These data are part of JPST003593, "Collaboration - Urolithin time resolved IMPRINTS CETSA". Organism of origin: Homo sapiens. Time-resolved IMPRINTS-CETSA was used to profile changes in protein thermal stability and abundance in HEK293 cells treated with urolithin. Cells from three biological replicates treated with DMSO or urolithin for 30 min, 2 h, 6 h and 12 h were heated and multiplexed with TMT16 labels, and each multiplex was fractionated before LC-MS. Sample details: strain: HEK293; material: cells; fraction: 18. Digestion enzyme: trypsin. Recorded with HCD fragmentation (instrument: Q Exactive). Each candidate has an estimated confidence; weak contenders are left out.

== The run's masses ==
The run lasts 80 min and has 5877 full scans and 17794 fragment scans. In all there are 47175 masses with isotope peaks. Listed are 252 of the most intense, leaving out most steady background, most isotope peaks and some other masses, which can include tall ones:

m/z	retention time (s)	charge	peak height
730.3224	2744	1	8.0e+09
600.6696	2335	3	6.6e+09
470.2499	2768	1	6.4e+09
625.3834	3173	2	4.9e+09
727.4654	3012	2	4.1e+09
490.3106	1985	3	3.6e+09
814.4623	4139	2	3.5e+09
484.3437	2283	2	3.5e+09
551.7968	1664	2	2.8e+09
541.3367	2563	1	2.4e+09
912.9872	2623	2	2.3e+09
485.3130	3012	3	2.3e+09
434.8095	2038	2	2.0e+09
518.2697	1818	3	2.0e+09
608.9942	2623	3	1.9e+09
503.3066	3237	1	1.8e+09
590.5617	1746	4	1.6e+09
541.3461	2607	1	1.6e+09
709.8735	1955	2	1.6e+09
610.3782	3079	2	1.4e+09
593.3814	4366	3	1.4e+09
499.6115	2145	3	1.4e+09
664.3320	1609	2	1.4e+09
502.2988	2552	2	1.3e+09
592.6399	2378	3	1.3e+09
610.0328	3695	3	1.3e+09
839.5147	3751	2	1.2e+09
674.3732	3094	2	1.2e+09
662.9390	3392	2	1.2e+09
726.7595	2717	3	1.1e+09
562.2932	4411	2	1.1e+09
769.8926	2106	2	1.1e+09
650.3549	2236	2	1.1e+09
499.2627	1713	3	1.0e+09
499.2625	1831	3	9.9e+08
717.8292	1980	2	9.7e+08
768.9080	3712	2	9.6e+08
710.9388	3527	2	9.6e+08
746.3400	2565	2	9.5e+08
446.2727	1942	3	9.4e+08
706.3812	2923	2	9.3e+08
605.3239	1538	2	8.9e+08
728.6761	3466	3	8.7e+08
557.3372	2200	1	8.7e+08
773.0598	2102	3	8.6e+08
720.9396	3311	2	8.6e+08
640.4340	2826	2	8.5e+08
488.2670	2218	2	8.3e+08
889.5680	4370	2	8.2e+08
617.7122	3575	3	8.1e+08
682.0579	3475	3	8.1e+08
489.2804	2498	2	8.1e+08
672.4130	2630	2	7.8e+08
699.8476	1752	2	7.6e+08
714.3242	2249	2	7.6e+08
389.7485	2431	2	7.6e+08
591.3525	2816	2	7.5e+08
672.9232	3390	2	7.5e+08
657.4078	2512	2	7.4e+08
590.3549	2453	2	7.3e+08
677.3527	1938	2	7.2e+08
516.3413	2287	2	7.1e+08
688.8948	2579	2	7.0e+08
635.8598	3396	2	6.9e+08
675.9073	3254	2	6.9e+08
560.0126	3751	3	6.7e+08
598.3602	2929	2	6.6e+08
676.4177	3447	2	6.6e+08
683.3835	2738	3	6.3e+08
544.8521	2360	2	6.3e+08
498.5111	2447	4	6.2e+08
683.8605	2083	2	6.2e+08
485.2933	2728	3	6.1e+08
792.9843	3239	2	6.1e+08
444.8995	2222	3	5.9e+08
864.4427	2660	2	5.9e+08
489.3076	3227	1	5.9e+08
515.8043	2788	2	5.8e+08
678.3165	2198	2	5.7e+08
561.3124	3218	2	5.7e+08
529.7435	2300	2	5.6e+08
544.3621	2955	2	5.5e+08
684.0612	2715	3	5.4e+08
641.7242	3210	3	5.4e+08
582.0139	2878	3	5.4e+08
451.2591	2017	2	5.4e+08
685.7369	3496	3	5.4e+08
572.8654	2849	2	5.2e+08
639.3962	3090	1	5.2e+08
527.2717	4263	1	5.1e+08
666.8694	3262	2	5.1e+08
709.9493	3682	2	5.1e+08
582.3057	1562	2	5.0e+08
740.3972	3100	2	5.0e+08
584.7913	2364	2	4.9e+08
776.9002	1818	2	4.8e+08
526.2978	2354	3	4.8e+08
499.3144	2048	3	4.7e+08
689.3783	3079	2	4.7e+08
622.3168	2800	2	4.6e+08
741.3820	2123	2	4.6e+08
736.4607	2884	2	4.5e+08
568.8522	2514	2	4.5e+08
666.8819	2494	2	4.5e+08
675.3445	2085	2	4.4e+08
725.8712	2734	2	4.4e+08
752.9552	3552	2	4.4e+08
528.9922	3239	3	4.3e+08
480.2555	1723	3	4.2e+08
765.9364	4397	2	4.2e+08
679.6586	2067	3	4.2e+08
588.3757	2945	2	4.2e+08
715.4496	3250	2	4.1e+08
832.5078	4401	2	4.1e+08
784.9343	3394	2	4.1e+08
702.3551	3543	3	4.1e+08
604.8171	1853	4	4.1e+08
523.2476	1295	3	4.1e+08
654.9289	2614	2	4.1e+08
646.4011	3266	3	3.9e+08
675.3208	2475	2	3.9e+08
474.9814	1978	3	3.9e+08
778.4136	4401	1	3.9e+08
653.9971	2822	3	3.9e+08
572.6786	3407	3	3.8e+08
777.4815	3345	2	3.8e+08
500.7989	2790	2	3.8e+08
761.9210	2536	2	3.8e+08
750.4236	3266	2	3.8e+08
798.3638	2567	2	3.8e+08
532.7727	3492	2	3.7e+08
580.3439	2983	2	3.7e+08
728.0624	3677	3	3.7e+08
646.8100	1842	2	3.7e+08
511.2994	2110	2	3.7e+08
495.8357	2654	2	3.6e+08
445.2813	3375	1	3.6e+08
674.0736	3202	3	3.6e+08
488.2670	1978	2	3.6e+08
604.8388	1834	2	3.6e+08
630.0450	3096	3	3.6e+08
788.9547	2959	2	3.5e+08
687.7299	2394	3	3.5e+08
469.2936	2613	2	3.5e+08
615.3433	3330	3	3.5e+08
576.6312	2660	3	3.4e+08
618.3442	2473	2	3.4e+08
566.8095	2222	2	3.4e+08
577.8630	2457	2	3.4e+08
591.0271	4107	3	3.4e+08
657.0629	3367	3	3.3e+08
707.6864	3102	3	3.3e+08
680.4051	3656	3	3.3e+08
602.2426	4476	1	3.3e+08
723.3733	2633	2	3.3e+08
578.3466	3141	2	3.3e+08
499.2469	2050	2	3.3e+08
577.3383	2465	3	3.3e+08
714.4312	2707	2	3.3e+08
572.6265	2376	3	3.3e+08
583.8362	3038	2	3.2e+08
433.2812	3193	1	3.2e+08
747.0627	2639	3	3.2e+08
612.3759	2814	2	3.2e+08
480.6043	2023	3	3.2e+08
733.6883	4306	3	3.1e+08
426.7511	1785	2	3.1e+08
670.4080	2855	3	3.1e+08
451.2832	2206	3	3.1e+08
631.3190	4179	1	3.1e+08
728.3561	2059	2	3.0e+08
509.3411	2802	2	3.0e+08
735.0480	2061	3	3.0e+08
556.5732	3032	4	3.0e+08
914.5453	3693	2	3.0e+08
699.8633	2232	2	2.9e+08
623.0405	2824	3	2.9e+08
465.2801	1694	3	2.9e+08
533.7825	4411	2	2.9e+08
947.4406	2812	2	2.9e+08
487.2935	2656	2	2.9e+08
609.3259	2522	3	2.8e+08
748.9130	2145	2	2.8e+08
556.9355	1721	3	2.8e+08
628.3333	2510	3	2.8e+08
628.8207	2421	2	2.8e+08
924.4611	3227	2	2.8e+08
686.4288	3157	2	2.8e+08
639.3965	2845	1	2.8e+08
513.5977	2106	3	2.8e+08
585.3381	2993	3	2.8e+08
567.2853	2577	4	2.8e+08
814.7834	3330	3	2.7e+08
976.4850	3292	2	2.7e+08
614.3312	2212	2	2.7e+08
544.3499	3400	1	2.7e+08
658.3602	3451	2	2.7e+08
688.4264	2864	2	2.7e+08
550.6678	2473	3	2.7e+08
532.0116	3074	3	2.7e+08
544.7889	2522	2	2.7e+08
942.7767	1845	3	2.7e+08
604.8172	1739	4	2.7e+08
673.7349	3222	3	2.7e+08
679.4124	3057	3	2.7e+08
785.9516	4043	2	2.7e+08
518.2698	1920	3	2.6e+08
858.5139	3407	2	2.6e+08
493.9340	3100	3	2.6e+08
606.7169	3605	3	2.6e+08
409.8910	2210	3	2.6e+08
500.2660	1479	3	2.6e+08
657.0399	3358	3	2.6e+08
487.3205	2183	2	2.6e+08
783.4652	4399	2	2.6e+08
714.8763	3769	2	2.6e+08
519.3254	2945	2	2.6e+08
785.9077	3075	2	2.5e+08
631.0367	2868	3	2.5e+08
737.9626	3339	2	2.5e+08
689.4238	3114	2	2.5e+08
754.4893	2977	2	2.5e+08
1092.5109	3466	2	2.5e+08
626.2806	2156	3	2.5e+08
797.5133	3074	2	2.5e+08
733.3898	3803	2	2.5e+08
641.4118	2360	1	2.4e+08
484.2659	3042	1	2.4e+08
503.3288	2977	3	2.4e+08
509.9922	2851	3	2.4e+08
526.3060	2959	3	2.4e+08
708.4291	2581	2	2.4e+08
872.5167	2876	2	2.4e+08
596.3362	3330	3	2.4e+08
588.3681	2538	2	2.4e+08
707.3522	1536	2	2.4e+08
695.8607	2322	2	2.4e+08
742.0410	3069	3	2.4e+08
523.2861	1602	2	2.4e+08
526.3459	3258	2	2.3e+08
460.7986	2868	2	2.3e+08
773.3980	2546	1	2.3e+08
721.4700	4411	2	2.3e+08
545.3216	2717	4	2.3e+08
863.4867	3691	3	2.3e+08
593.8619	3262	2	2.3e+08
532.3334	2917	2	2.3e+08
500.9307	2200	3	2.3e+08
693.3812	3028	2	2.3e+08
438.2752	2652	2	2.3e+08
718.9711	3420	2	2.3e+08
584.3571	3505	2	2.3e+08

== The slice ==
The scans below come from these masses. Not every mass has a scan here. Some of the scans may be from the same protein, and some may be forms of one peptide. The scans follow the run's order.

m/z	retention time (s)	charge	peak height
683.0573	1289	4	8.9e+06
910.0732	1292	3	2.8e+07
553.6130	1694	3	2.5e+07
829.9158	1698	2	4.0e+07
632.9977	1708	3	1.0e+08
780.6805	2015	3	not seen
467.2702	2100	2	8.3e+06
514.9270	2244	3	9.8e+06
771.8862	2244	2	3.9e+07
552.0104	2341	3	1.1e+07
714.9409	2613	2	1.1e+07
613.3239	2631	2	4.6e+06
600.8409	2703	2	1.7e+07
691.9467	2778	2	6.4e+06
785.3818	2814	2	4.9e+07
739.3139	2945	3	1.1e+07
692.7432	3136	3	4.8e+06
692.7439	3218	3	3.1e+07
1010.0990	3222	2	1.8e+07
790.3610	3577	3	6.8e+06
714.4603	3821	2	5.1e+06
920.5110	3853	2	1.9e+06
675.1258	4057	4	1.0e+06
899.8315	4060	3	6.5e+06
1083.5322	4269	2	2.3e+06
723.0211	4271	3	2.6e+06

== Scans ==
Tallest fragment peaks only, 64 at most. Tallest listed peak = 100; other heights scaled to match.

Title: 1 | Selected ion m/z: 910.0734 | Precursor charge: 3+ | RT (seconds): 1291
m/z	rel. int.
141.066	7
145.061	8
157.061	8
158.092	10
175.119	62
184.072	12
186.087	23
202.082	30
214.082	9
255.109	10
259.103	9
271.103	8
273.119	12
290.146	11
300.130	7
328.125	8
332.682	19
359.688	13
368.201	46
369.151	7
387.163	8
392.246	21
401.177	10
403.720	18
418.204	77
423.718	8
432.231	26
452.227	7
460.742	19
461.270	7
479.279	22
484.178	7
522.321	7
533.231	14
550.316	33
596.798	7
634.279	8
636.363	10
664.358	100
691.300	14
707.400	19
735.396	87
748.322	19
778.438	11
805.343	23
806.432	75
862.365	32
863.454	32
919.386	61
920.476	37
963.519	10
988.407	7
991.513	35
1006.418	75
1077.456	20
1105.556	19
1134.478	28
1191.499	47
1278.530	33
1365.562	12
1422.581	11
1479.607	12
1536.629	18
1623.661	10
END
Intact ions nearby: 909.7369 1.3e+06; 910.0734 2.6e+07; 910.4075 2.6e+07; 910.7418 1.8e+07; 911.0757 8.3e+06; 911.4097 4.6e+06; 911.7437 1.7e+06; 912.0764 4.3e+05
Best candidate: (tmtpro)-SSANAAGGANSGGGSSGGASGGGGGTDQDR
Match probability: 99%
Other candidates: -
Source protein: Transcription factor SOX-3 (SOX3, P41225)
Peak assignments: 145.061 (int SG), 158.092 (y1-NH3), 175.119 (y1), 184.072 (int NS-H2O), 186.087 (int AN), 202.082 (int NS), 259.103 (int NSG), 273.119 (y2-NH3), 290.146 (y2), 300.130 (int GGAN), 392.246 (b1), 401.177 (y3-NH3), 418.204 (y3), 461.270 (b2-H2O), 479.279 (b2), 522.321 (a3), 533.231 (y4), 550.316 (b3), 634.279 (y5), 636.363 (a4), 664.358 (b4), 691.300 (y6), 707.400 (a5), 735.396 (b5), 748.322 (y7), 778.438 (a6), 805.343 (y8), 806.432 (b6), 862.365 (y9), 863.454 (b7), 919.386 (y10), 920.476 (b8), 963.519 (a9), 988.407 (y11-H2O), 991.513 (b9), 1006.418 (y11), 1077.456 (y12), 1105.556 (b10), 1134.478 (y13), 1191.499 (y14), 1278.530 (y15), 1365.562 (y16), 1422.581 (y17), 1479.607 (y18), 1536.629 (y19), 1623.661 (y20)

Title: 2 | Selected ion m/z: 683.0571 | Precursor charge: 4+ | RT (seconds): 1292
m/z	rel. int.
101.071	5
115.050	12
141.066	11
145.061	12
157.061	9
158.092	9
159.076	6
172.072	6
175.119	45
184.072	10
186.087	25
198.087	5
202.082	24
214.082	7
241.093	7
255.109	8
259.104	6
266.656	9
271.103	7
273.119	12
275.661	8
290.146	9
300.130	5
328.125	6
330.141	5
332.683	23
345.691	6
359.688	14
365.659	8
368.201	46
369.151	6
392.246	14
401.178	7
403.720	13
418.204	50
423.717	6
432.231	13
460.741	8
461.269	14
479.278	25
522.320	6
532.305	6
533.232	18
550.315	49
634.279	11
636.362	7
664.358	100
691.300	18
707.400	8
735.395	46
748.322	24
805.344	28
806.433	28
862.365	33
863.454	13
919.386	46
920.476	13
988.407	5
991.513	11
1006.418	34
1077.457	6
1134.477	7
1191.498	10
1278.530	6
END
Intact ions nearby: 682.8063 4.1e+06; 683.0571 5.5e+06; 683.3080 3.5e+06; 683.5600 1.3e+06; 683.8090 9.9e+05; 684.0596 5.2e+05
Best candidate: (tmtpro)-SSANAAGGANSGGGSSGGASGGGGGTDQDR isolated at M+1
Match probability: 95%
Other candidates: (tmtpro)-SSANAAGGAN(deam)SGGGSSGGASGGGGGTDQDR - 5%
Source protein: Transcription factor SOX-3 (SOX3, P41225)
Peak assignments, taking the likeliest candidate: 101.071 (imm(Q)), 115.050 (int GG), 141.066 (int SA-H2O), 145.061 (int SG), 158.092 (y1-NH3), 159.076 (int SA), 172.072 (int GGG), 175.119 (y1), 184.072 (int NS-H2O), 186.087 (int AN), 202.082 (int NS), 241.093 (int NSG-H2O), 259.104 (int NSG), 273.119 (y2-NH3), 290.146 (y2), 300.130 (int GGAN), 330.141 (int GANS), 365.659 (y7-H2O 2+), 392.246 (b1), 401.178 (y3-NH3), 418.204 (y3), 461.269 (b2-H2O), 479.278 (b2), 522.320 (a3), 532.305 (b3-H2O), 533.232 (y4), 550.315 (b3), 634.279 (y5), 636.362 (a4), 664.358 (b4), 691.300 (y6), 707.400 (a5), 735.395 (b5), 748.322 (y7), 805.344 (y8), 806.433 (b6), 862.365 (y9), 863.454 (b7), 919.386 (y10), 920.476 (b8), 988.407 (y11-H2O), 991.513 (b9), 1006.418 (y11), 1077.457 (y12), 1134.477 (y13), 1191.498 (y14), 1278.530 (y15)

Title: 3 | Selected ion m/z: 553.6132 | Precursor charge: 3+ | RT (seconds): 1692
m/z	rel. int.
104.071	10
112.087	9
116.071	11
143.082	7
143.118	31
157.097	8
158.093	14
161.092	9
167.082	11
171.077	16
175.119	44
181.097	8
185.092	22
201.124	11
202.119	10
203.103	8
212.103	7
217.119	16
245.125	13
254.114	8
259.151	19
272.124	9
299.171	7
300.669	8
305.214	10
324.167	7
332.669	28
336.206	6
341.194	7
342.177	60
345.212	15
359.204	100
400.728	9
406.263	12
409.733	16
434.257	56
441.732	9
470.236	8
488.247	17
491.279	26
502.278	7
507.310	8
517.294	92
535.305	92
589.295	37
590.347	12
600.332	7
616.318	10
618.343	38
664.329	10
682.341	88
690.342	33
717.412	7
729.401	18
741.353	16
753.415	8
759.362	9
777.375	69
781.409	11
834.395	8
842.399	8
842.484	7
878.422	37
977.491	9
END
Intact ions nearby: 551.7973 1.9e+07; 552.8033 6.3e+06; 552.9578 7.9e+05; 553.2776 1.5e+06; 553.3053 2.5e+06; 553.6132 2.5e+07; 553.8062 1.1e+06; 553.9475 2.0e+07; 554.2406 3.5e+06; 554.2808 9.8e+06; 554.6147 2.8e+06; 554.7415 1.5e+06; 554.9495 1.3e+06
Best candidate: (tmtpro)-ETM(ox)VTSTTEPSR
Match probability: 99%
Other candidates: -
Source protein: Glucosidase 2 subunit beta (PRKCSH, P14314)
Peak assignments: 112.087 (imm(R-NH3)), 157.097 (int PS-CO), 158.093 (y1-NH3), 167.082 (int PS-H2O), 175.119 (y1), 185.092 (int PS), 201.124 (int VT), 203.103 (int TT), 245.125 (y2-NH3), 305.214 (whole tag), 341.194 (y3-H2O), 342.177 (y3-NH3), 359.204 (y3), 406.263 (a1), 434.257 (b1), 470.236 (y4-H2O), 488.247 (y4), 507.310 (a2), 517.294 (b2-H2O), 535.305 (b2), 589.295 (y5), 618.343 (b3-CH4SO), 664.329 (b3-H2O), 682.341 (b3), 690.342 (y6), 717.412 (b4-CH4SO), 753.415 (a4), 759.362 (y7-H2O), 777.375 (y7), 781.409 (b4), 878.422 (y8), 977.491 (y9)

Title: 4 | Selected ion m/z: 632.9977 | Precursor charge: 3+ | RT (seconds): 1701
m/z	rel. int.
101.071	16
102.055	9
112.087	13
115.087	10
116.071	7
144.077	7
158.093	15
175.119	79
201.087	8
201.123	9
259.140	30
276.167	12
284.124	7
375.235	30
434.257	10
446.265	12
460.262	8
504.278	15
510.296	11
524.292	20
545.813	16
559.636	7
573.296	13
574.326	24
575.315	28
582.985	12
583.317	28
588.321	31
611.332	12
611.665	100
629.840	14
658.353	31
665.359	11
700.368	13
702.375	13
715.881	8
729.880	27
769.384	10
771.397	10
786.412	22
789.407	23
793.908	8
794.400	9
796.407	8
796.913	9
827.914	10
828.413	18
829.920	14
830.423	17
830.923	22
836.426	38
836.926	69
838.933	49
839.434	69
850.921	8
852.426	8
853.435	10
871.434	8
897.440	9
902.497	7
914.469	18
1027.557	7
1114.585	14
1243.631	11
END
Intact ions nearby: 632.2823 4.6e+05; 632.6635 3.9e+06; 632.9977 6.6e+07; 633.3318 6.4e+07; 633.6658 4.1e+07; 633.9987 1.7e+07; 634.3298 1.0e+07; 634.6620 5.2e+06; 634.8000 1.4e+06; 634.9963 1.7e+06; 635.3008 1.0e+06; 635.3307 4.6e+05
Best candidate: (tmtpro)-ERESLQQM(ox)AEVTR
Match probability: 99%
Other candidates: -
Source protein: Glucosidase 2 subunit beta (PRKCSH, P14314)
Peak assignments: 101.071 (imm(Q)), 102.055 (imm(E)), 112.087 (imm(R-NH3)), 158.093 (y1-NH3), 175.119 (y1), 259.140 (y2-NH3), 276.167 (y2), 375.235 (y3), 434.257 (b1), 460.262 (b5 2+), 504.278 (y4), 524.292 (b6 2+), 575.315 (y5), 588.321 (b7 2+), 611.665 (prec-CH4SO 3+), 658.353 (y6-CH4SO), 702.375 (b3-NH3), 786.412 (y7-CH4SO), 789.407 (b4-NH3), 902.497 (b5-NH3), 914.469 (y8-CH4SO), 1027.557 (y9-CH4SO), 1114.585 (y10-CH4SO), 1243.631 (y11-CH4SO)

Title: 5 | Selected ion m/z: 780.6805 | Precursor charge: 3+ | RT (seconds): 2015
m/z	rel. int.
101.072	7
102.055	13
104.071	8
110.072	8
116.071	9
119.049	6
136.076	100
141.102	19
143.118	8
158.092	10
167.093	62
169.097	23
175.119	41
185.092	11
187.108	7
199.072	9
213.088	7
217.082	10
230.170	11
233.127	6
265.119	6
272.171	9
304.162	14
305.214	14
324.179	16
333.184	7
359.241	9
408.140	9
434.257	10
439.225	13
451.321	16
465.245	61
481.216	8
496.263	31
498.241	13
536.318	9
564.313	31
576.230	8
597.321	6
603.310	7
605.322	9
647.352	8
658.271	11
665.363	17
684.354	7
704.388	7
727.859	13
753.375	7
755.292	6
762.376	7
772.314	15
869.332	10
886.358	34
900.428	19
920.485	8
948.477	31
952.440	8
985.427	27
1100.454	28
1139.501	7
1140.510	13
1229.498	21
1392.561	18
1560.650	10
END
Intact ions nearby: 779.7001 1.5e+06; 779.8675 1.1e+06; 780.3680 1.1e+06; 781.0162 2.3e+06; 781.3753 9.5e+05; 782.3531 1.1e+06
Best candidate: (tmtpro)-C(cam)VTDPAYEDVNNC(cam)H(cam)ER
Match probability: 90%
Other candidates: -
Source protein: Pre-mRNA-splicing factor SYF1 (XAB2, Q9HCS7)
Peak assignments: 102.055 (imm(E)), 110.072 (imm(H)), 136.076 (imm(Y)), 141.102 (int PA-CO), 158.092 (y1-NH3), 169.097 (int PA), 175.119 (y1), 185.092 (int DP-CO), 199.072 (int TD-H2O), 213.088 (int DP), 217.082 (int TD), 304.162 (y2), 305.214 (whole tag), 408.140 (int YED), 465.245 (b1), 481.216 (y3-NH3), 498.241 (y3), 536.318 (a2), 564.313 (b2), 576.230 (int PAYED), 647.352 (b3-H2O), 658.271 (y4), 665.363 (b3), 755.292 (y5-NH3), 762.376 (b4-H2O), 772.314 (y5), 869.332 (y6-NH3), 886.358 (y6), 920.485 (a6), 948.477 (b6), 985.427 (y7), 1100.454 (y8), 1229.498 (y9), 1392.561 (y10), 1560.650 (y12)

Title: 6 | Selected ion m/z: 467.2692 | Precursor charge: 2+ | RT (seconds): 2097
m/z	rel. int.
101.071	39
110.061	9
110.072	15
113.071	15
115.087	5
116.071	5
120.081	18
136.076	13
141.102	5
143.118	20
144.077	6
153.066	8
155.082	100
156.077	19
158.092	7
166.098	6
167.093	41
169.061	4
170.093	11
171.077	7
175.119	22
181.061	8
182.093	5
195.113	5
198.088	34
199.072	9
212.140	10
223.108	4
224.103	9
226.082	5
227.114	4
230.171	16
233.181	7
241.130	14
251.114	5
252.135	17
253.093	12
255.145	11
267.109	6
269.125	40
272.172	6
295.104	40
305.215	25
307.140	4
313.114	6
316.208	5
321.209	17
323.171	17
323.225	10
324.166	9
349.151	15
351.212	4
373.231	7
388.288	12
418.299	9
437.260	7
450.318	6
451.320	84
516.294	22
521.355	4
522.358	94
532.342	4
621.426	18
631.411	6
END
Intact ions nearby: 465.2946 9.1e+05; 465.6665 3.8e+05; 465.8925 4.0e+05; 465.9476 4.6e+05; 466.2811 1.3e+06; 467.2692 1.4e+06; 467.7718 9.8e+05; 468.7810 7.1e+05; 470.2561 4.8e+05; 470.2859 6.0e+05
Best candidate: no reliable match

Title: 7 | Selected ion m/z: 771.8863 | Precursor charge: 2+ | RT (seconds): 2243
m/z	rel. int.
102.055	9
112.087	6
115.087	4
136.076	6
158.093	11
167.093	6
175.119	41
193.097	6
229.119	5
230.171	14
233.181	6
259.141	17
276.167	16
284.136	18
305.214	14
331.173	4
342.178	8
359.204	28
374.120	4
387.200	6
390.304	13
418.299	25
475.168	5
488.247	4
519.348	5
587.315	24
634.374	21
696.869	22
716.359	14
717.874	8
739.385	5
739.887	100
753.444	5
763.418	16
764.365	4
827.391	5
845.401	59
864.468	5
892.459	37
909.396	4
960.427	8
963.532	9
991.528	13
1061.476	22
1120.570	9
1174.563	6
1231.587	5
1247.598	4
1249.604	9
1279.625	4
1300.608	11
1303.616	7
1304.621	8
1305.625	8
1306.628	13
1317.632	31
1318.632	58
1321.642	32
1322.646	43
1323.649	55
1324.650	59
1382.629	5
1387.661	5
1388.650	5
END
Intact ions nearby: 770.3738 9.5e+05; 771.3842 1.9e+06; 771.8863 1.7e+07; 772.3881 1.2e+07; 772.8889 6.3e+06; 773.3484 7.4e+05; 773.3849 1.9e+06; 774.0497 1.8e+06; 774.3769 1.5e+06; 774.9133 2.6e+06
Best candidate: (tmtpro)-LTDEEVEM(ox)TR
Match probability: 99%
Other candidates: -
Source protein: Mitochondrial-processing peptidase subunit alpha (PMPCA, Q10713)
Peak assignments: 102.055 (imm(E)), 112.087 (imm(R-NH3)), 158.093 (y1-NH3), 175.119 (y1), 259.141 (y2-NH3), 276.167 (y2), 305.214 (whole tag), 359.204 (y3-CH4SO), 374.120 (int DEE), 390.304 (a1), 418.299 (b1), 475.168 (int TDEE), 488.247 (y4-CH4SO), 519.348 (b2), 587.315 (y5-CH4SO), 634.374 (b3), 716.359 (y6-CH4SO), 739.887 (prec-CH4SO 2+), 763.418 (b4), 845.401 (y7-CH4SO), 864.468 (a5), 892.459 (b5), 909.396 (y7), 960.427 (y8-CH4SO), 963.532 (a6), 991.528 (b6), 1061.476 (y9-CH4SO), 1120.570 (b7), 1249.604 (b8-H2O)

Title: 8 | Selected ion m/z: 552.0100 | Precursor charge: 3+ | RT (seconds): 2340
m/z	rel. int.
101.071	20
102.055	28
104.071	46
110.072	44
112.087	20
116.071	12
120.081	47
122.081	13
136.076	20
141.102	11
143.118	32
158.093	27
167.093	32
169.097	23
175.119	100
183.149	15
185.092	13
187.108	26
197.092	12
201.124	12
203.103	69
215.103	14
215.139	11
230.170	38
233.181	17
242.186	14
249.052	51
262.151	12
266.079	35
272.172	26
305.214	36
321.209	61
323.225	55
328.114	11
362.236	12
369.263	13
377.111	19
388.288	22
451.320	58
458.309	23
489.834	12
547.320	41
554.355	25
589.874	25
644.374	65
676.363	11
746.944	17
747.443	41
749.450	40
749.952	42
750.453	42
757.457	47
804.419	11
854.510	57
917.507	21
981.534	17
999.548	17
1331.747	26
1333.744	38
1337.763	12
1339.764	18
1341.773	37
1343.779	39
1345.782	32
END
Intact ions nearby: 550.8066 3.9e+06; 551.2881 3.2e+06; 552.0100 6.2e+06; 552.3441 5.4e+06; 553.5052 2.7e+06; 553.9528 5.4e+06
Best candidate: (tmtpro)-K(tmtpro)LQEALTSR
Match probability: 99%
Other candidates: -
Source protein: Golgin subfamily B member 1 (GOLGB1, Q14789)
Peak assignments: 101.071 (imm(Q)), 102.055 (imm(E)), 112.087 (imm(R-NH3)), 158.093 (y1-NH3), 175.119 (y1), 262.151 (y2), 305.214 (whole tag), 369.263 (b1 2+), 489.834 (b3 2+), 547.320 (y5), 554.355 (b4 2+), 589.874 (b5 2+), 676.363 (y6), 804.419 (y7), 917.507 (y8)

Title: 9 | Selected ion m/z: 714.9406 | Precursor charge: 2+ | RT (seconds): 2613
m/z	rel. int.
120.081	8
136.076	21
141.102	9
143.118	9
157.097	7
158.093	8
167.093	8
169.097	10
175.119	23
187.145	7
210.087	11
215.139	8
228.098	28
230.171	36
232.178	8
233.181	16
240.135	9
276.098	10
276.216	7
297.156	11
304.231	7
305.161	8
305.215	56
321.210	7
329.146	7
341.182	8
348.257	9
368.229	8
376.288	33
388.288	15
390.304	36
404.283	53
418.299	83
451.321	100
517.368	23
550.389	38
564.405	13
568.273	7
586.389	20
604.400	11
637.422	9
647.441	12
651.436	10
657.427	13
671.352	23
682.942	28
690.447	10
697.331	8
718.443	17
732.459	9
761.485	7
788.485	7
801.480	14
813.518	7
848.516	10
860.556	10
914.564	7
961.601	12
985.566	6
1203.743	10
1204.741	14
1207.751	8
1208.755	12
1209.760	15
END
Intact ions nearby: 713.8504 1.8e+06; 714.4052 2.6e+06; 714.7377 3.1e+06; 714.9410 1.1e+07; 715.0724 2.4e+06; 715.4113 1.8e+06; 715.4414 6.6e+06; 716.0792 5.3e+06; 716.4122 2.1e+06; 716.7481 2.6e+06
Best candidate: (tmtpro)-VLSNM(ox)IK(tmtpro)
Match probability: 99%
Other candidates: -
Source protein: Ribosome biogenesis protein NSA2 homolog (NSA2, O95478)
Peak assignments: 305.215 (whole tag), 376.288 (a1), 404.283 (b1), 451.321 (y1), 517.368 (b2), 564.405 (y2), 586.389 (b3-H2O), 604.400 (b3), 647.441 (y3-CH4SO), 682.942 (prec-CH4SO 2+), 690.447 (a4), 718.443 (b4), 761.485 (y4-CH4SO), 801.480 (b5-CH4SO), 848.516 (y5-CH4SO), 914.564 (b6-CH4SO), 961.601 (y6-CH4SO)

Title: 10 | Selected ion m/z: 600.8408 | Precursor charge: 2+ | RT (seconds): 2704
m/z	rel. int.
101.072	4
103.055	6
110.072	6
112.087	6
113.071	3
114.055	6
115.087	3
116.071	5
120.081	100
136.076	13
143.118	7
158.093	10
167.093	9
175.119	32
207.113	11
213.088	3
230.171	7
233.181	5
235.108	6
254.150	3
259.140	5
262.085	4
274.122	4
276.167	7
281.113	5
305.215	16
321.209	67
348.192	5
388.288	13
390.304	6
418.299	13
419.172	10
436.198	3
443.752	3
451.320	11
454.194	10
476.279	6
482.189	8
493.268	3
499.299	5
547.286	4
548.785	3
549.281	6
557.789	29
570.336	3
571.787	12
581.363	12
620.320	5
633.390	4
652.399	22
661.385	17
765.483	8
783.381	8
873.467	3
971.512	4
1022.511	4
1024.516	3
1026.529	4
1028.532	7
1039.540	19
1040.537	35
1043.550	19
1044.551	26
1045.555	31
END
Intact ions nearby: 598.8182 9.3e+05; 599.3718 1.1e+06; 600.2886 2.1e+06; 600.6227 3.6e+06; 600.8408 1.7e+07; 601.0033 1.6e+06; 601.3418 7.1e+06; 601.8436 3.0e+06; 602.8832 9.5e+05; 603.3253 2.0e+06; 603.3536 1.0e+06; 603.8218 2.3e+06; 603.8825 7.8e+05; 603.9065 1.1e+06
Best candidate: (tmtpro)-LYALC(cam)TR
Match probability: 99%
Other candidates: -
Source protein: Metal transporter CNNM4 (CNNM4, Q6P4Q7)
Peak assignments: 112.087 (imm(R-NH3)), 136.076 (imm(Y)), 158.093 (y1-NH3), 175.119 (y1), 259.140 (y2-NH3), 276.167 (y2), 305.215 (whole tag), 348.192 (int YAL), 390.304 (a1), 418.299 (b1), 419.172 (y3-NH3), 436.198 (y3), 549.281 (y4), 581.363 (b2), 620.320 (y5), 652.399 (b3), 765.483 (b4), 783.381 (y6)

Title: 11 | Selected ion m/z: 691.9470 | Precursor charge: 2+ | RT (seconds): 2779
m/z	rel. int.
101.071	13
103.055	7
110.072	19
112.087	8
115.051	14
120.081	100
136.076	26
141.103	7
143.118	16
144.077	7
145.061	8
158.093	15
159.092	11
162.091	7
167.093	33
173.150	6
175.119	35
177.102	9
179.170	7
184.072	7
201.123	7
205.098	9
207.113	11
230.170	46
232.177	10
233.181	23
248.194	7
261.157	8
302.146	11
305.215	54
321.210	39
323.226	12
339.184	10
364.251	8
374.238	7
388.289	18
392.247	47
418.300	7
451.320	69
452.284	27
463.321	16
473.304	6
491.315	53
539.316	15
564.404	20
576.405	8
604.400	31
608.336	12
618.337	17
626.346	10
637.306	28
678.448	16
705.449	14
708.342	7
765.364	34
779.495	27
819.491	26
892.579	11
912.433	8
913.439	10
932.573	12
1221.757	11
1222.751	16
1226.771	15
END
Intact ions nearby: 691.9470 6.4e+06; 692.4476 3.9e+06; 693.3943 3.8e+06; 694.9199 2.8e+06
Best candidate: (tmtpro)-SVITNLK(tmtpro)
Match probability: 99%
Other candidates: -
Source protein: Transcription termination factor 1 (TTF1, Q15361)
Peak assignments: 305.215 (whole tag), 364.251 (a1), 392.247 (b1), 451.320 (y1), 463.321 (a2), 473.304 (b2-H2O), 491.315 (b2), 564.404 (y2), 576.405 (a3), 604.400 (b3), 678.448 (y3), 705.449 (b4), 779.495 (y4), 819.491 (b5), 892.579 (y5), 932.573 (b6)

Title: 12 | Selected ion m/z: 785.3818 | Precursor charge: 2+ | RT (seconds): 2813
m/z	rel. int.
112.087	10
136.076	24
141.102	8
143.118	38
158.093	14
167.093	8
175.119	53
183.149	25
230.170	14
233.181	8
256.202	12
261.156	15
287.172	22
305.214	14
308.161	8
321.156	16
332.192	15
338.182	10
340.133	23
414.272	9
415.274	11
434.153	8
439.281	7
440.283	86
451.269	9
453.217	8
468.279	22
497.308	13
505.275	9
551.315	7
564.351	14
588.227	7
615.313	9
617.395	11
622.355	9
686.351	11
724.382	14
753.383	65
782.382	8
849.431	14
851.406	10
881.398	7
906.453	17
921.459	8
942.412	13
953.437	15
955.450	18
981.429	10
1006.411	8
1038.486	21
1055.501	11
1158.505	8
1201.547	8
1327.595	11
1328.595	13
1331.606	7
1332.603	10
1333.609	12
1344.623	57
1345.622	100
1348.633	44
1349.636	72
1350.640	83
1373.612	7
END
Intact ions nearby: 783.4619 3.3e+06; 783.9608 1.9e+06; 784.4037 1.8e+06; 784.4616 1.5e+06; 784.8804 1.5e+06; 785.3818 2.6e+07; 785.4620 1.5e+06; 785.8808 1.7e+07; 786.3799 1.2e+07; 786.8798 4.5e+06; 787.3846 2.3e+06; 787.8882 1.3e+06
Best candidate: (tmtpro)-YM(ox)AC(cam)C(cam)LLYR
Match probability: 99%
Other candidates: -
Source protein: Tubulin alpha-1B chain (TUBA1B, P68363) (or a close relative)
Peak assignments: 112.087 (imm(R-NH3)), 136.076 (imm(Y)), 158.093 (y1-NH3), 175.119 (y1), 305.214 (whole tag), 321.156 (y2-NH3), 338.182 (y2), 434.153 (int C(cam)C(cam)L), 440.283 (a1), 451.269 (y3), 468.279 (b1), 551.315 (b2-CH4SO), 564.351 (y4), 615.313 (b2), 622.355 (b3-CH4SO), 686.351 (b3), 724.382 (y5), 753.383 (prec-CH4SO 2+), 782.382 (b4-CH4SO), 942.412 (b5-CH4SO), 955.450 (y7), 1006.411 (b5), 1038.486 (y8-CH4SO), 1055.501 (b6-CH4SO)

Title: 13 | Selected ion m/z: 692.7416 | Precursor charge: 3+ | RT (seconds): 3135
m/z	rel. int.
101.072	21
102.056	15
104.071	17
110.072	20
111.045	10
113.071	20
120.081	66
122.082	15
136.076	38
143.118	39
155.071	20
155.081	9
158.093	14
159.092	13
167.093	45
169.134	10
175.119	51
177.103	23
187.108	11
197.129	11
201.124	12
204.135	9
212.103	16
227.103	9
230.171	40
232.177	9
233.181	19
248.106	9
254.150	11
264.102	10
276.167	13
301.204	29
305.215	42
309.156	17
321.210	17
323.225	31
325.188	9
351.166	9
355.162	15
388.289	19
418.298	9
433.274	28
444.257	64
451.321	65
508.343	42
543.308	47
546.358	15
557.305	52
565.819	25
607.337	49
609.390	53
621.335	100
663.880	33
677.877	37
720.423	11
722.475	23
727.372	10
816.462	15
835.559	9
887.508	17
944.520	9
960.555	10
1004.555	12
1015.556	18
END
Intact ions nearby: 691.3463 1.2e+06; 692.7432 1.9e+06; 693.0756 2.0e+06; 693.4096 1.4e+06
Best candidate: (tmtpro)-QLFH(cam)PEQLITGK(tmtpro)
Match probability: 60%
Other candidates: (tmtpro)-QIFH(cam)PEQLITGK(tmtpro) - 15%
Source protein: Tubulin alpha-1B chain (TUBA1B, P68363) (or a close relative), if the peptide is right
Peak assignments, taking the likeliest candidate: 101.072 (imm(Q)), 102.056 (imm(E)), 110.072 (imm(H)), 120.081 (imm(F)), 305.215 (whole tag), 355.162 (int PEQ), 433.274 (b1), 444.257 (b4 2+), 451.321 (y1), 508.343 (y2), 546.358 (b2), 557.305 (b6 2+), 609.390 (y3), 621.335 (b7 2+), 677.877 (b8 2+), 722.475 (y4), 835.559 (y5), 887.508 (b4)

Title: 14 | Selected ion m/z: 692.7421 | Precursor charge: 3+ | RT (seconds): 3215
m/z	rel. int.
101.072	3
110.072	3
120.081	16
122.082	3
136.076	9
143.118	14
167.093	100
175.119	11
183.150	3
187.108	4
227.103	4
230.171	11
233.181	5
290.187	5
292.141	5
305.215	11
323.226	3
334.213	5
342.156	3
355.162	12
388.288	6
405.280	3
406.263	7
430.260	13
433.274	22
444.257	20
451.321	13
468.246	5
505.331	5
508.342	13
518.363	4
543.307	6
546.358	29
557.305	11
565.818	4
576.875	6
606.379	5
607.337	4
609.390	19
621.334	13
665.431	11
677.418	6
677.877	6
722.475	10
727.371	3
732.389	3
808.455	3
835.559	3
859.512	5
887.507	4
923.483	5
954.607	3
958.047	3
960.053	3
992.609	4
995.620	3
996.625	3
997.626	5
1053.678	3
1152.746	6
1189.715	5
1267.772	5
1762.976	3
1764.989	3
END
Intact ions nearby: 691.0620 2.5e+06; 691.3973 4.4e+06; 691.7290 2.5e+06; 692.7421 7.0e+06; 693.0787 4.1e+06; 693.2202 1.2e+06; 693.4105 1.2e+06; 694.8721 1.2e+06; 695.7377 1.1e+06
Best candidate: (tmtpro)-QLFH(cam)PEQLITGK(tmtpro)
Match probability: 60%
Other candidates: (tmtpro)-QIFH(cam)PEQLITGK(tmtpro) - 15%
Source protein: Tubulin alpha-1B chain (TUBA1B, P68363) (or a close relative), if the peptide is right
Peak assignments, taking the likeliest candidate: 101.072 (imm(Q)), 110.072 (imm(H)), 120.081 (imm(F)), 305.215 (whole tag), 355.162 (int PEQ), 405.280 (a1), 433.274 (b1), 444.257 (b4 2+), 451.321 (y1), 468.246 (int PEQL), 508.342 (y2), 518.363 (a2), 546.358 (b2), 557.305 (b6 2+), 609.390 (y3), 621.334 (b7 2+), 665.431 (a3), 677.877 (b8 2+), 722.475 (y4), 835.559 (y5), 859.512 (a4), 887.507 (b4), 1189.715 (y8)

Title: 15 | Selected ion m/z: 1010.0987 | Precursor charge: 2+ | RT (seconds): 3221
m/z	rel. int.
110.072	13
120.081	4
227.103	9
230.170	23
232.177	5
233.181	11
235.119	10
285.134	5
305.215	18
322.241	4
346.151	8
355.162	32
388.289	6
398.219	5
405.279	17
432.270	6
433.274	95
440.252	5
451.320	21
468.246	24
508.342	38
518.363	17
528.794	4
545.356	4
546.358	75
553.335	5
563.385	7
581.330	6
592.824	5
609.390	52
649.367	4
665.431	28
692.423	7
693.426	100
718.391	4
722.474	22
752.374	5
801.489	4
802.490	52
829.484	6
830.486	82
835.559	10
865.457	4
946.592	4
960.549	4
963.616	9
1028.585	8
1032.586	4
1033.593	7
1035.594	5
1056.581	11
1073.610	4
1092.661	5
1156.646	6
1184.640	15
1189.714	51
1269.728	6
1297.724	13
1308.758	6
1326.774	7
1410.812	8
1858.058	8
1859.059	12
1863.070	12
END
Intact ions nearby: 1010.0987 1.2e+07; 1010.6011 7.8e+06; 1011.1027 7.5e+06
Best candidate: (tmtpro)-QLFHPEQLITGK(tmtpro)
Match probability: 80%
Other candidates: (tmtpro)-QIFHPEQLITGK(tmtpro) - 20%
Source protein: Tubulin alpha-1B chain (TUBA1B, P68363) (or a close relative)
Peak assignments, taking the likeliest candidate: 110.072 (imm(H)), 120.081 (imm(F)), 227.103 (int PE), 235.119 (int HP), 285.134 (int FH), 305.215 (whole tag), 355.162 (int PEQ), 398.219 (int LFH), 405.279 (a1), 433.274 (b1), 451.320 (y1), 468.246 (int PEQL), 508.342 (y2), 518.363 (a2), 528.794 (b6 2+), 546.358 (b2), 581.330 (int PEQLI), 592.824 (b7 2+), 609.390 (y3), 649.367 (b8 2+), 665.431 (a3), 693.426 (b3), 722.474 (y4), 802.490 (a4), 830.486 (b4), 835.559 (y5), 946.592 (y6-NH3), 963.616 (y6), 1028.585 (a6), 1056.581 (b6), 1092.661 (y7), 1156.646 (a7), 1184.640 (b7), 1189.714 (y8), 1269.728 (a8), 1297.724 (b8), 1308.758 (y9-H2O), 1326.774 (y9), 1410.812 (b9)

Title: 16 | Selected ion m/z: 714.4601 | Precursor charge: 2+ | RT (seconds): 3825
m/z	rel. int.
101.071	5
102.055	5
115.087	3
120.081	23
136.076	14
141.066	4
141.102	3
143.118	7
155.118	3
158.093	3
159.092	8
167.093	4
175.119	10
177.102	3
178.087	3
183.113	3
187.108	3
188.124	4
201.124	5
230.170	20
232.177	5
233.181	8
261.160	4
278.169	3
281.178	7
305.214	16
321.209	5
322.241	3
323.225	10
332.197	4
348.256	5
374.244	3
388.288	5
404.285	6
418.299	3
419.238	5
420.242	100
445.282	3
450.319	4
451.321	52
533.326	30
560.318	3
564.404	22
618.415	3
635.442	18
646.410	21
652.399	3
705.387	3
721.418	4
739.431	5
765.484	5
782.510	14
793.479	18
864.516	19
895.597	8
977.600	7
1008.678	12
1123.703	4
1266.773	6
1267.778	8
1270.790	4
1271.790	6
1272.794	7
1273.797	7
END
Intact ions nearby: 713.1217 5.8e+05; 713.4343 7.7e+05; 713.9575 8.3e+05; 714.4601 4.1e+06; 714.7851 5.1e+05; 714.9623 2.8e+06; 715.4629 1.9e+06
Best candidate: (tmtpro)-DIIFAIK(tmtpro)
Match probability: 50%
Other candidates: (tmtpro)-DLIFALK(tmtpro) - 50%
Source protein: Adhesion G-protein coupled receptor V1 (ADGRV1, Q8WXG9) (or a close relative)
Peak assignments, taking the likeliest candidate: 120.081 (imm(F)), 261.160 (int IF), 305.214 (whole tag), 332.197 (int IFA), 374.244 (int IIF), 420.242 (b1), 445.282 (int IIFA), 451.321 (y1), 533.326 (b2), 564.404 (y2), 618.415 (a3), 635.442 (y3), 646.410 (b3), 765.484 (y4-NH3), 782.510 (y4), 793.479 (b4), 864.516 (b5), 895.597 (y5), 977.600 (b6), 1008.678 (y6)

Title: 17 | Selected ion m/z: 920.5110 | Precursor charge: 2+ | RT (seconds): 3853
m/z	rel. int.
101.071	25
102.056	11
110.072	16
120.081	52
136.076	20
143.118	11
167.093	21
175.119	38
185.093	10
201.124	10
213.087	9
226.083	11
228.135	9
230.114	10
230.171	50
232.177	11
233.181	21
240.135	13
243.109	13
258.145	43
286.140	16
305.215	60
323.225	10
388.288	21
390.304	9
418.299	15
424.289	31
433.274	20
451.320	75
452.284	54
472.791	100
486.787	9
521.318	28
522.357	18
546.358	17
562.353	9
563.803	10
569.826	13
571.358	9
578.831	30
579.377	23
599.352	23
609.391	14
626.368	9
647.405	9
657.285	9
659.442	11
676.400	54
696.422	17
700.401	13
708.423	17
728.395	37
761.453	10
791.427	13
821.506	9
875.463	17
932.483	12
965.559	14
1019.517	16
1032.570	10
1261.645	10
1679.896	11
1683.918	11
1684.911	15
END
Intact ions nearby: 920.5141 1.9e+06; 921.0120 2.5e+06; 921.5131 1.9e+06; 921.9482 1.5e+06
Best candidate: (tmtpro)-FFEFGSLEQK(tmtpro)
Match probability: 99%
Other candidates: -
Source protein: Pumilio homolog 1 (PUM1, Q14671)
Peak assignments: 101.071 (imm(Q)), 102.056 (imm(E)), 120.081 (imm(F)), 240.135 (int GSL-H2O), 258.145 (int GSL), 305.215 (whole tag), 424.289 (a1), 451.320 (y1), 452.284 (b1), 562.353 (y2-NH3), 571.358 (a2), 579.377 (y2), 599.352 (b2), 700.401 (a3), 708.423 (y3), 728.395 (b3), 821.506 (y4), 875.463 (b4), 932.483 (b5), 965.559 (y6), 1019.517 (b6), 1261.645 (b8)

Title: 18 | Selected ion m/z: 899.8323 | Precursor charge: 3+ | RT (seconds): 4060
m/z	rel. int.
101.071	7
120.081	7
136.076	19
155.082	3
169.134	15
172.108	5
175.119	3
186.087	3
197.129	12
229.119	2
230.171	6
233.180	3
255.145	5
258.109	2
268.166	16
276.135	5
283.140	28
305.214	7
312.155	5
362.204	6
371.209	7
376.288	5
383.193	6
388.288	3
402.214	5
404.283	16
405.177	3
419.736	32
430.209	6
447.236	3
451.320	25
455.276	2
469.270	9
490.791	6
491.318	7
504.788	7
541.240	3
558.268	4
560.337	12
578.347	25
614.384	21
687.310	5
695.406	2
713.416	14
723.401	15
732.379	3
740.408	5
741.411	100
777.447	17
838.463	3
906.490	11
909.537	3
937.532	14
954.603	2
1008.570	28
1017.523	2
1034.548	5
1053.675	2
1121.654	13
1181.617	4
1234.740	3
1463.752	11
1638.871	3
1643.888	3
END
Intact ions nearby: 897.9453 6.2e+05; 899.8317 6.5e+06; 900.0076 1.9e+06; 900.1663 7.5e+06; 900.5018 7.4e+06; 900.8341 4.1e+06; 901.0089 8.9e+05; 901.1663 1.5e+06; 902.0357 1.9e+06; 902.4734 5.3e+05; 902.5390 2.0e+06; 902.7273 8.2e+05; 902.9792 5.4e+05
Best candidate: (tmtpro)-VSSYPVALIPGQFQEYYK(tmtpro)
Match probability: 99%
Other candidates: -
Source protein: PHD finger protein 10 (PHF10, Q8WUB8)
Peak assignments: 101.071 (imm(Q)), 120.081 (imm(F)), 136.076 (imm(Y)), 155.082 (int PG), 169.134 (int PV-CO), 186.087 (int GQ), 197.129 (int PV), 258.109 (int QE), 268.166 (int PVA), 276.135 (int QF), 283.140 (int PGQ), 305.214 (whole tag), 376.288 (a1), 404.283 (b1), 405.177 (int FQE), 430.209 (int PGQF), 451.320 (y1), 491.318 (b2), 558.268 (int PGQFQ), 560.337 (b3-H2O), 578.347 (b3), 614.384 (y2), 687.310 (int PGQFQE), 713.416 (a4), 723.401 (b4-H2O), 732.379 (y9 2+), 741.411 (b4), 777.447 (y3), 838.463 (b5), 906.490 (y4), 909.537 (a6), 937.532 (b6), 1008.570 (b7), 1017.523 (y5-NH3), 1034.548 (y5), 1121.654 (b8), 1181.617 (y6), 1234.740 (b9), 1463.752 (y9)

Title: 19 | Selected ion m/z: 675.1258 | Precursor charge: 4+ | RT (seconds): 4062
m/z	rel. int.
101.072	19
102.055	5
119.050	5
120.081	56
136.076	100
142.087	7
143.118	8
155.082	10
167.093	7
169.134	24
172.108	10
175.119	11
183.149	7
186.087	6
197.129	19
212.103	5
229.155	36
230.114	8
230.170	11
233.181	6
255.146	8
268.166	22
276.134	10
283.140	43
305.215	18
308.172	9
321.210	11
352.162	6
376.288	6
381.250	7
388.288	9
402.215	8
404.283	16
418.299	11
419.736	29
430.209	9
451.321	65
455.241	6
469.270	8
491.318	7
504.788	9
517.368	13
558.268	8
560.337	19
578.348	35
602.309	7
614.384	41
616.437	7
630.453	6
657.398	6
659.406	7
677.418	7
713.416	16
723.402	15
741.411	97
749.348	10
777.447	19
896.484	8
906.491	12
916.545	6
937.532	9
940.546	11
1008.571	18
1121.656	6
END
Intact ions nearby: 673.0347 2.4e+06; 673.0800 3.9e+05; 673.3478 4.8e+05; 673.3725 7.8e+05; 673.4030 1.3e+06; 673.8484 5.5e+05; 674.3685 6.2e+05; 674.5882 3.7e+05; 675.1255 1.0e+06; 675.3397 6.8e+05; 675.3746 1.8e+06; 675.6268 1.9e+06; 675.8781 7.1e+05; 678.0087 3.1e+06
Same neutral mass as scan 18, at another charge and at about the same time. Recurring here: that scan's b4, b6, b7, b8, y1, y2, y3 and y4.
Best candidate: (tmtpro)-VSSYPVALIPGQFQEYYK(tmtpro)
Match probability: 99%
Other candidates: -
Source protein: PHD finger protein 10 (PHF10, Q8WUB8)
Peak assignments: 101.072 (imm(Q)), 102.055 (imm(E)), 120.081 (imm(F)), 136.076 (imm(Y)), 155.082 (int PG), 169.134 (int PV-CO), 186.087 (int GQ), 197.129 (int PV), 268.166 (int PVA), 276.134 (int QF), 283.140 (int PGQ), 305.215 (whole tag), 376.288 (a1), 381.250 (int PVAL), 404.283 (b1), 430.209 (int PGQF), 451.321 (y1), 491.318 (b2), 558.268 (int PGQFQ), 560.337 (b3-H2O), 578.348 (b3), 614.384 (y2), 713.416 (a4), 723.402 (b4-H2O), 741.411 (b4), 777.447 (y3), 906.491 (y4), 937.532 (b6), 1008.571 (b7), 1121.656 (b8)

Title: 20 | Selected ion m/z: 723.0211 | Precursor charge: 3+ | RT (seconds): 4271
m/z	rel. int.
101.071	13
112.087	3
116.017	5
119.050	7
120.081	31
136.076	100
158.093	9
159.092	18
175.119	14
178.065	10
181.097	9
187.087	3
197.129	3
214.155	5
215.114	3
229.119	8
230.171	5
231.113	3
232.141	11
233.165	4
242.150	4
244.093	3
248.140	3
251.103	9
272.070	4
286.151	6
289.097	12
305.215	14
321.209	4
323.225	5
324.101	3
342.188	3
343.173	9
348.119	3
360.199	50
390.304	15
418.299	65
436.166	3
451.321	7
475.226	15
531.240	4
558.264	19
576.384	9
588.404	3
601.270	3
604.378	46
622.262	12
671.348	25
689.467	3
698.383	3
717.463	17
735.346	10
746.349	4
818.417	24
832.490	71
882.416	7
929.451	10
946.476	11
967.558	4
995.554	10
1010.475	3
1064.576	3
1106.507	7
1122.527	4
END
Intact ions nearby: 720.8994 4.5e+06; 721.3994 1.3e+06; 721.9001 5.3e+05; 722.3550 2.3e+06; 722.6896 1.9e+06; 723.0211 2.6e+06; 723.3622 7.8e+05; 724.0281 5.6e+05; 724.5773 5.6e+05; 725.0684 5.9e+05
Best candidate: (tmtpro)-LWLDYC(cam)QFLM(ox)DQGR isolated at M+2
Match probability: 99%
Other candidates: -
Source protein: Pre-mRNA-splicing factor SYF1 (XAB2, Q9HCS7)
Peak assignments: 101.071 (imm(Q)), 112.087 (imm(R-NH3)), 120.081 (imm(F)), 136.076 (imm(Y)), 158.093 (y1-NH3), 159.092 (imm(W)), 175.119 (y1), 215.114 (y2-NH3), 229.119 (int LD), 232.141 (y2), 244.093 (int DQ), 289.097 (int C(cam)Q), 305.215 (whole tag), 324.101 (int YC(cam)), 342.188 (y3-H2O), 343.173 (y3-NH3), 360.199 (y3), 390.304 (a1), 418.299 (b1), 436.166 (int C(cam)QF), 475.226 (y4), 558.264 (y5-CH4SO), 576.384 (a2), 604.378 (b2), 622.262 (y5), 671.348 (y6-CH4SO), 689.467 (a3), 717.463 (b3), 735.346 (y6), 818.417 (y7-CH4SO), 832.490 (b4), 882.416 (y7), 946.476 (y8-CH4SO), 967.558 (a5), 995.554 (b5), 1010.475 (y8), 1106.507 (y9-CH4SO)

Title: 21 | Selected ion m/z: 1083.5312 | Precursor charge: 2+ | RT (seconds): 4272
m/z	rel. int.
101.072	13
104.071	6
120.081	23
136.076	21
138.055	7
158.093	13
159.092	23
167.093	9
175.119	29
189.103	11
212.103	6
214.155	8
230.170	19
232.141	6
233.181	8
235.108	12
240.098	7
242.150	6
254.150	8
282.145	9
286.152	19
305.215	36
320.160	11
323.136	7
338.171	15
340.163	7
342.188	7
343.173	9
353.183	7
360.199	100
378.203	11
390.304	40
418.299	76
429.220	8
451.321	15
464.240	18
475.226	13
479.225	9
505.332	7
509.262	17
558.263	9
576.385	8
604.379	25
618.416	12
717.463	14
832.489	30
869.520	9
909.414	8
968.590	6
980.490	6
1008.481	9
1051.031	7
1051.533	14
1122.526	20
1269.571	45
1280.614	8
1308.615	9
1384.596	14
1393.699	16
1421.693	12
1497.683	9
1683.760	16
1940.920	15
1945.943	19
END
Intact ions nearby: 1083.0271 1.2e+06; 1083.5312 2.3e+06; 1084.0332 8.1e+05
Best candidate: (tmtpro)-LWLDYC(cam)QFLM(ox)DQGR isolated at M+1
Match probability: 99%
Other candidates: -
Source protein: Pre-mRNA-splicing factor SYF1 (XAB2, Q9HCS7)
Peak assignments: 101.072 (imm(Q)), 120.081 (imm(F)), 136.076 (imm(Y)), 158.093 (y1-NH3), 159.092 (imm(W)), 175.119 (y1), 232.141 (y2), 305.215 (whole tag), 342.188 (y3-H2O), 343.173 (y3-NH3), 360.199 (y3), 390.304 (a1), 418.299 (b1), 475.226 (y4), 558.263 (y5-CH4SO), 576.385 (a2), 604.379 (b2), 717.463 (b3), 832.489 (b4), 1051.031 (prec-CH4SO 2+), 1051.533 (prec-CH4SO 2+ isotope), 1269.571 (y10-CH4SO), 1384.596 (y11-CH4SO), 1497.683 (y12-CH4SO), 1683.760 (y13-CH4SO)

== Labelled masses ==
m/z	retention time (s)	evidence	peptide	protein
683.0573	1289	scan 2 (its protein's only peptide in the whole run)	(tmtpro)-SSANAAGGANSGGGSSGGASGGGGGTDQDR isolated at M+1	SOX3 (rests on one peptide)
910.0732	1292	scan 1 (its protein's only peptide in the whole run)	(tmtpro)-SSANAAGGANSGGGSSGGASGGGGGTDQDR	SOX3 (rests on one peptide)
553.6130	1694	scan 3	(tmtpro)-ETM(ox)VTSTTEPSR	PRKCSH
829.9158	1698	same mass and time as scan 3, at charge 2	(tmtpro)-ETM(ox)VTSTTEPSR	PRKCSH
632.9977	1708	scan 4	(tmtpro)-ERESLQQM(ox)AEVTR	PRKCSH
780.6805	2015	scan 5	(tmtpro)-C(cam)VTDPAYEDVNNC(cam)H(cam)ER	XAB2
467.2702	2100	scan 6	no label	-
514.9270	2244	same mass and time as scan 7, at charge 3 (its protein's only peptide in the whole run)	(tmtpro)-LTDEEVEM(ox)TR	PMPCA (rests on one peptide)
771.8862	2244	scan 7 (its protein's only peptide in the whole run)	(tmtpro)-LTDEEVEM(ox)TR	PMPCA (rests on one peptide)
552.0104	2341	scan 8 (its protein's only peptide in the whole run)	(tmtpro)-K(tmtpro)LQEALTSR	GOLGB1 (rests on one peptide)
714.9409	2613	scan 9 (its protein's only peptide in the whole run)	(tmtpro)-VLSNM(ox)IK(tmtpro)	NSA2 (rests on one peptide)
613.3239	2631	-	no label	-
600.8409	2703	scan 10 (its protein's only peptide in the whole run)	(tmtpro)-LYALC(cam)TR	CNNM4 (rests on one peptide)
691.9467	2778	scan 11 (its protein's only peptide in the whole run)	(tmtpro)-SVITNLK(tmtpro)	TTF1 (rests on one peptide)
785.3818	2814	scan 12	(tmtpro)-YM(ox)AC(cam)C(cam)LLYR	TUBA1B (or a close relative)
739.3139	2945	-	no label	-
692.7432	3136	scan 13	(tmtpro)-QLFH(cam)PEQLITGK(tmtpro) (uncertain)	TUBA1B (or a close relative), if the peptide is right
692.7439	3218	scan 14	(tmtpro)-QLFH(cam)PEQLITGK(tmtpro) (uncertain)	TUBA1B (or a close relative), if the peptide is right
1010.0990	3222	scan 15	(tmtpro)-QLFHPEQLITGK(tmtpro) (I or L uncertain)	TUBA1B (or a close relative)
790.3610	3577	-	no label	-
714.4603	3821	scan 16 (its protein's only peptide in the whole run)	(tmtpro)-DIIFAIK(tmtpro) (I or L uncertain)	ADGRV1 (or a close relative) (rests on one peptide)
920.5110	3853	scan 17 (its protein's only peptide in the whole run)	(tmtpro)-FFEFGSLEQK(tmtpro)	PUM1 (rests on one peptide)
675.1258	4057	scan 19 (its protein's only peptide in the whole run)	(tmtpro)-VSSYPVALIPGQFQEYYK(tmtpro)	PHF10 (rests on one peptide)
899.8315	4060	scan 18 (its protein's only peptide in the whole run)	(tmtpro)-VSSYPVALIPGQFQEYYK(tmtpro)	PHF10 (rests on one peptide)
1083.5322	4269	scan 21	(tmtpro)-LWLDYC(cam)QFLM(ox)DQGR isolated at M+1	XAB2
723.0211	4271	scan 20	(tmtpro)-LWLDYC(cam)QFLM(ox)DQGR isolated at M+2	XAB2

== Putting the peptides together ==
- Scans 3 and 4: 2 peptides of Glucosidase 2 subunit beta (PRKCSH, P14314). These scans cover residues 123-135 and 488-499 of its 528 residues.
- Scans 5, 20 and 21: 2 peptides of Pre-mRNA-splicing factor SYF1 (XAB2, Q9HCS7). These scans cover residues 86-101 and 112-125 of its 855 residues.
- Scans 12 and 15: 2 peptides of Tubulin alpha-1B chain (TUBA1B, P68363). These scans cover residues 85-96 and 312-320 of its 451 residues. Each could also come from a close relative. Scans 13 and 14 may belong here too.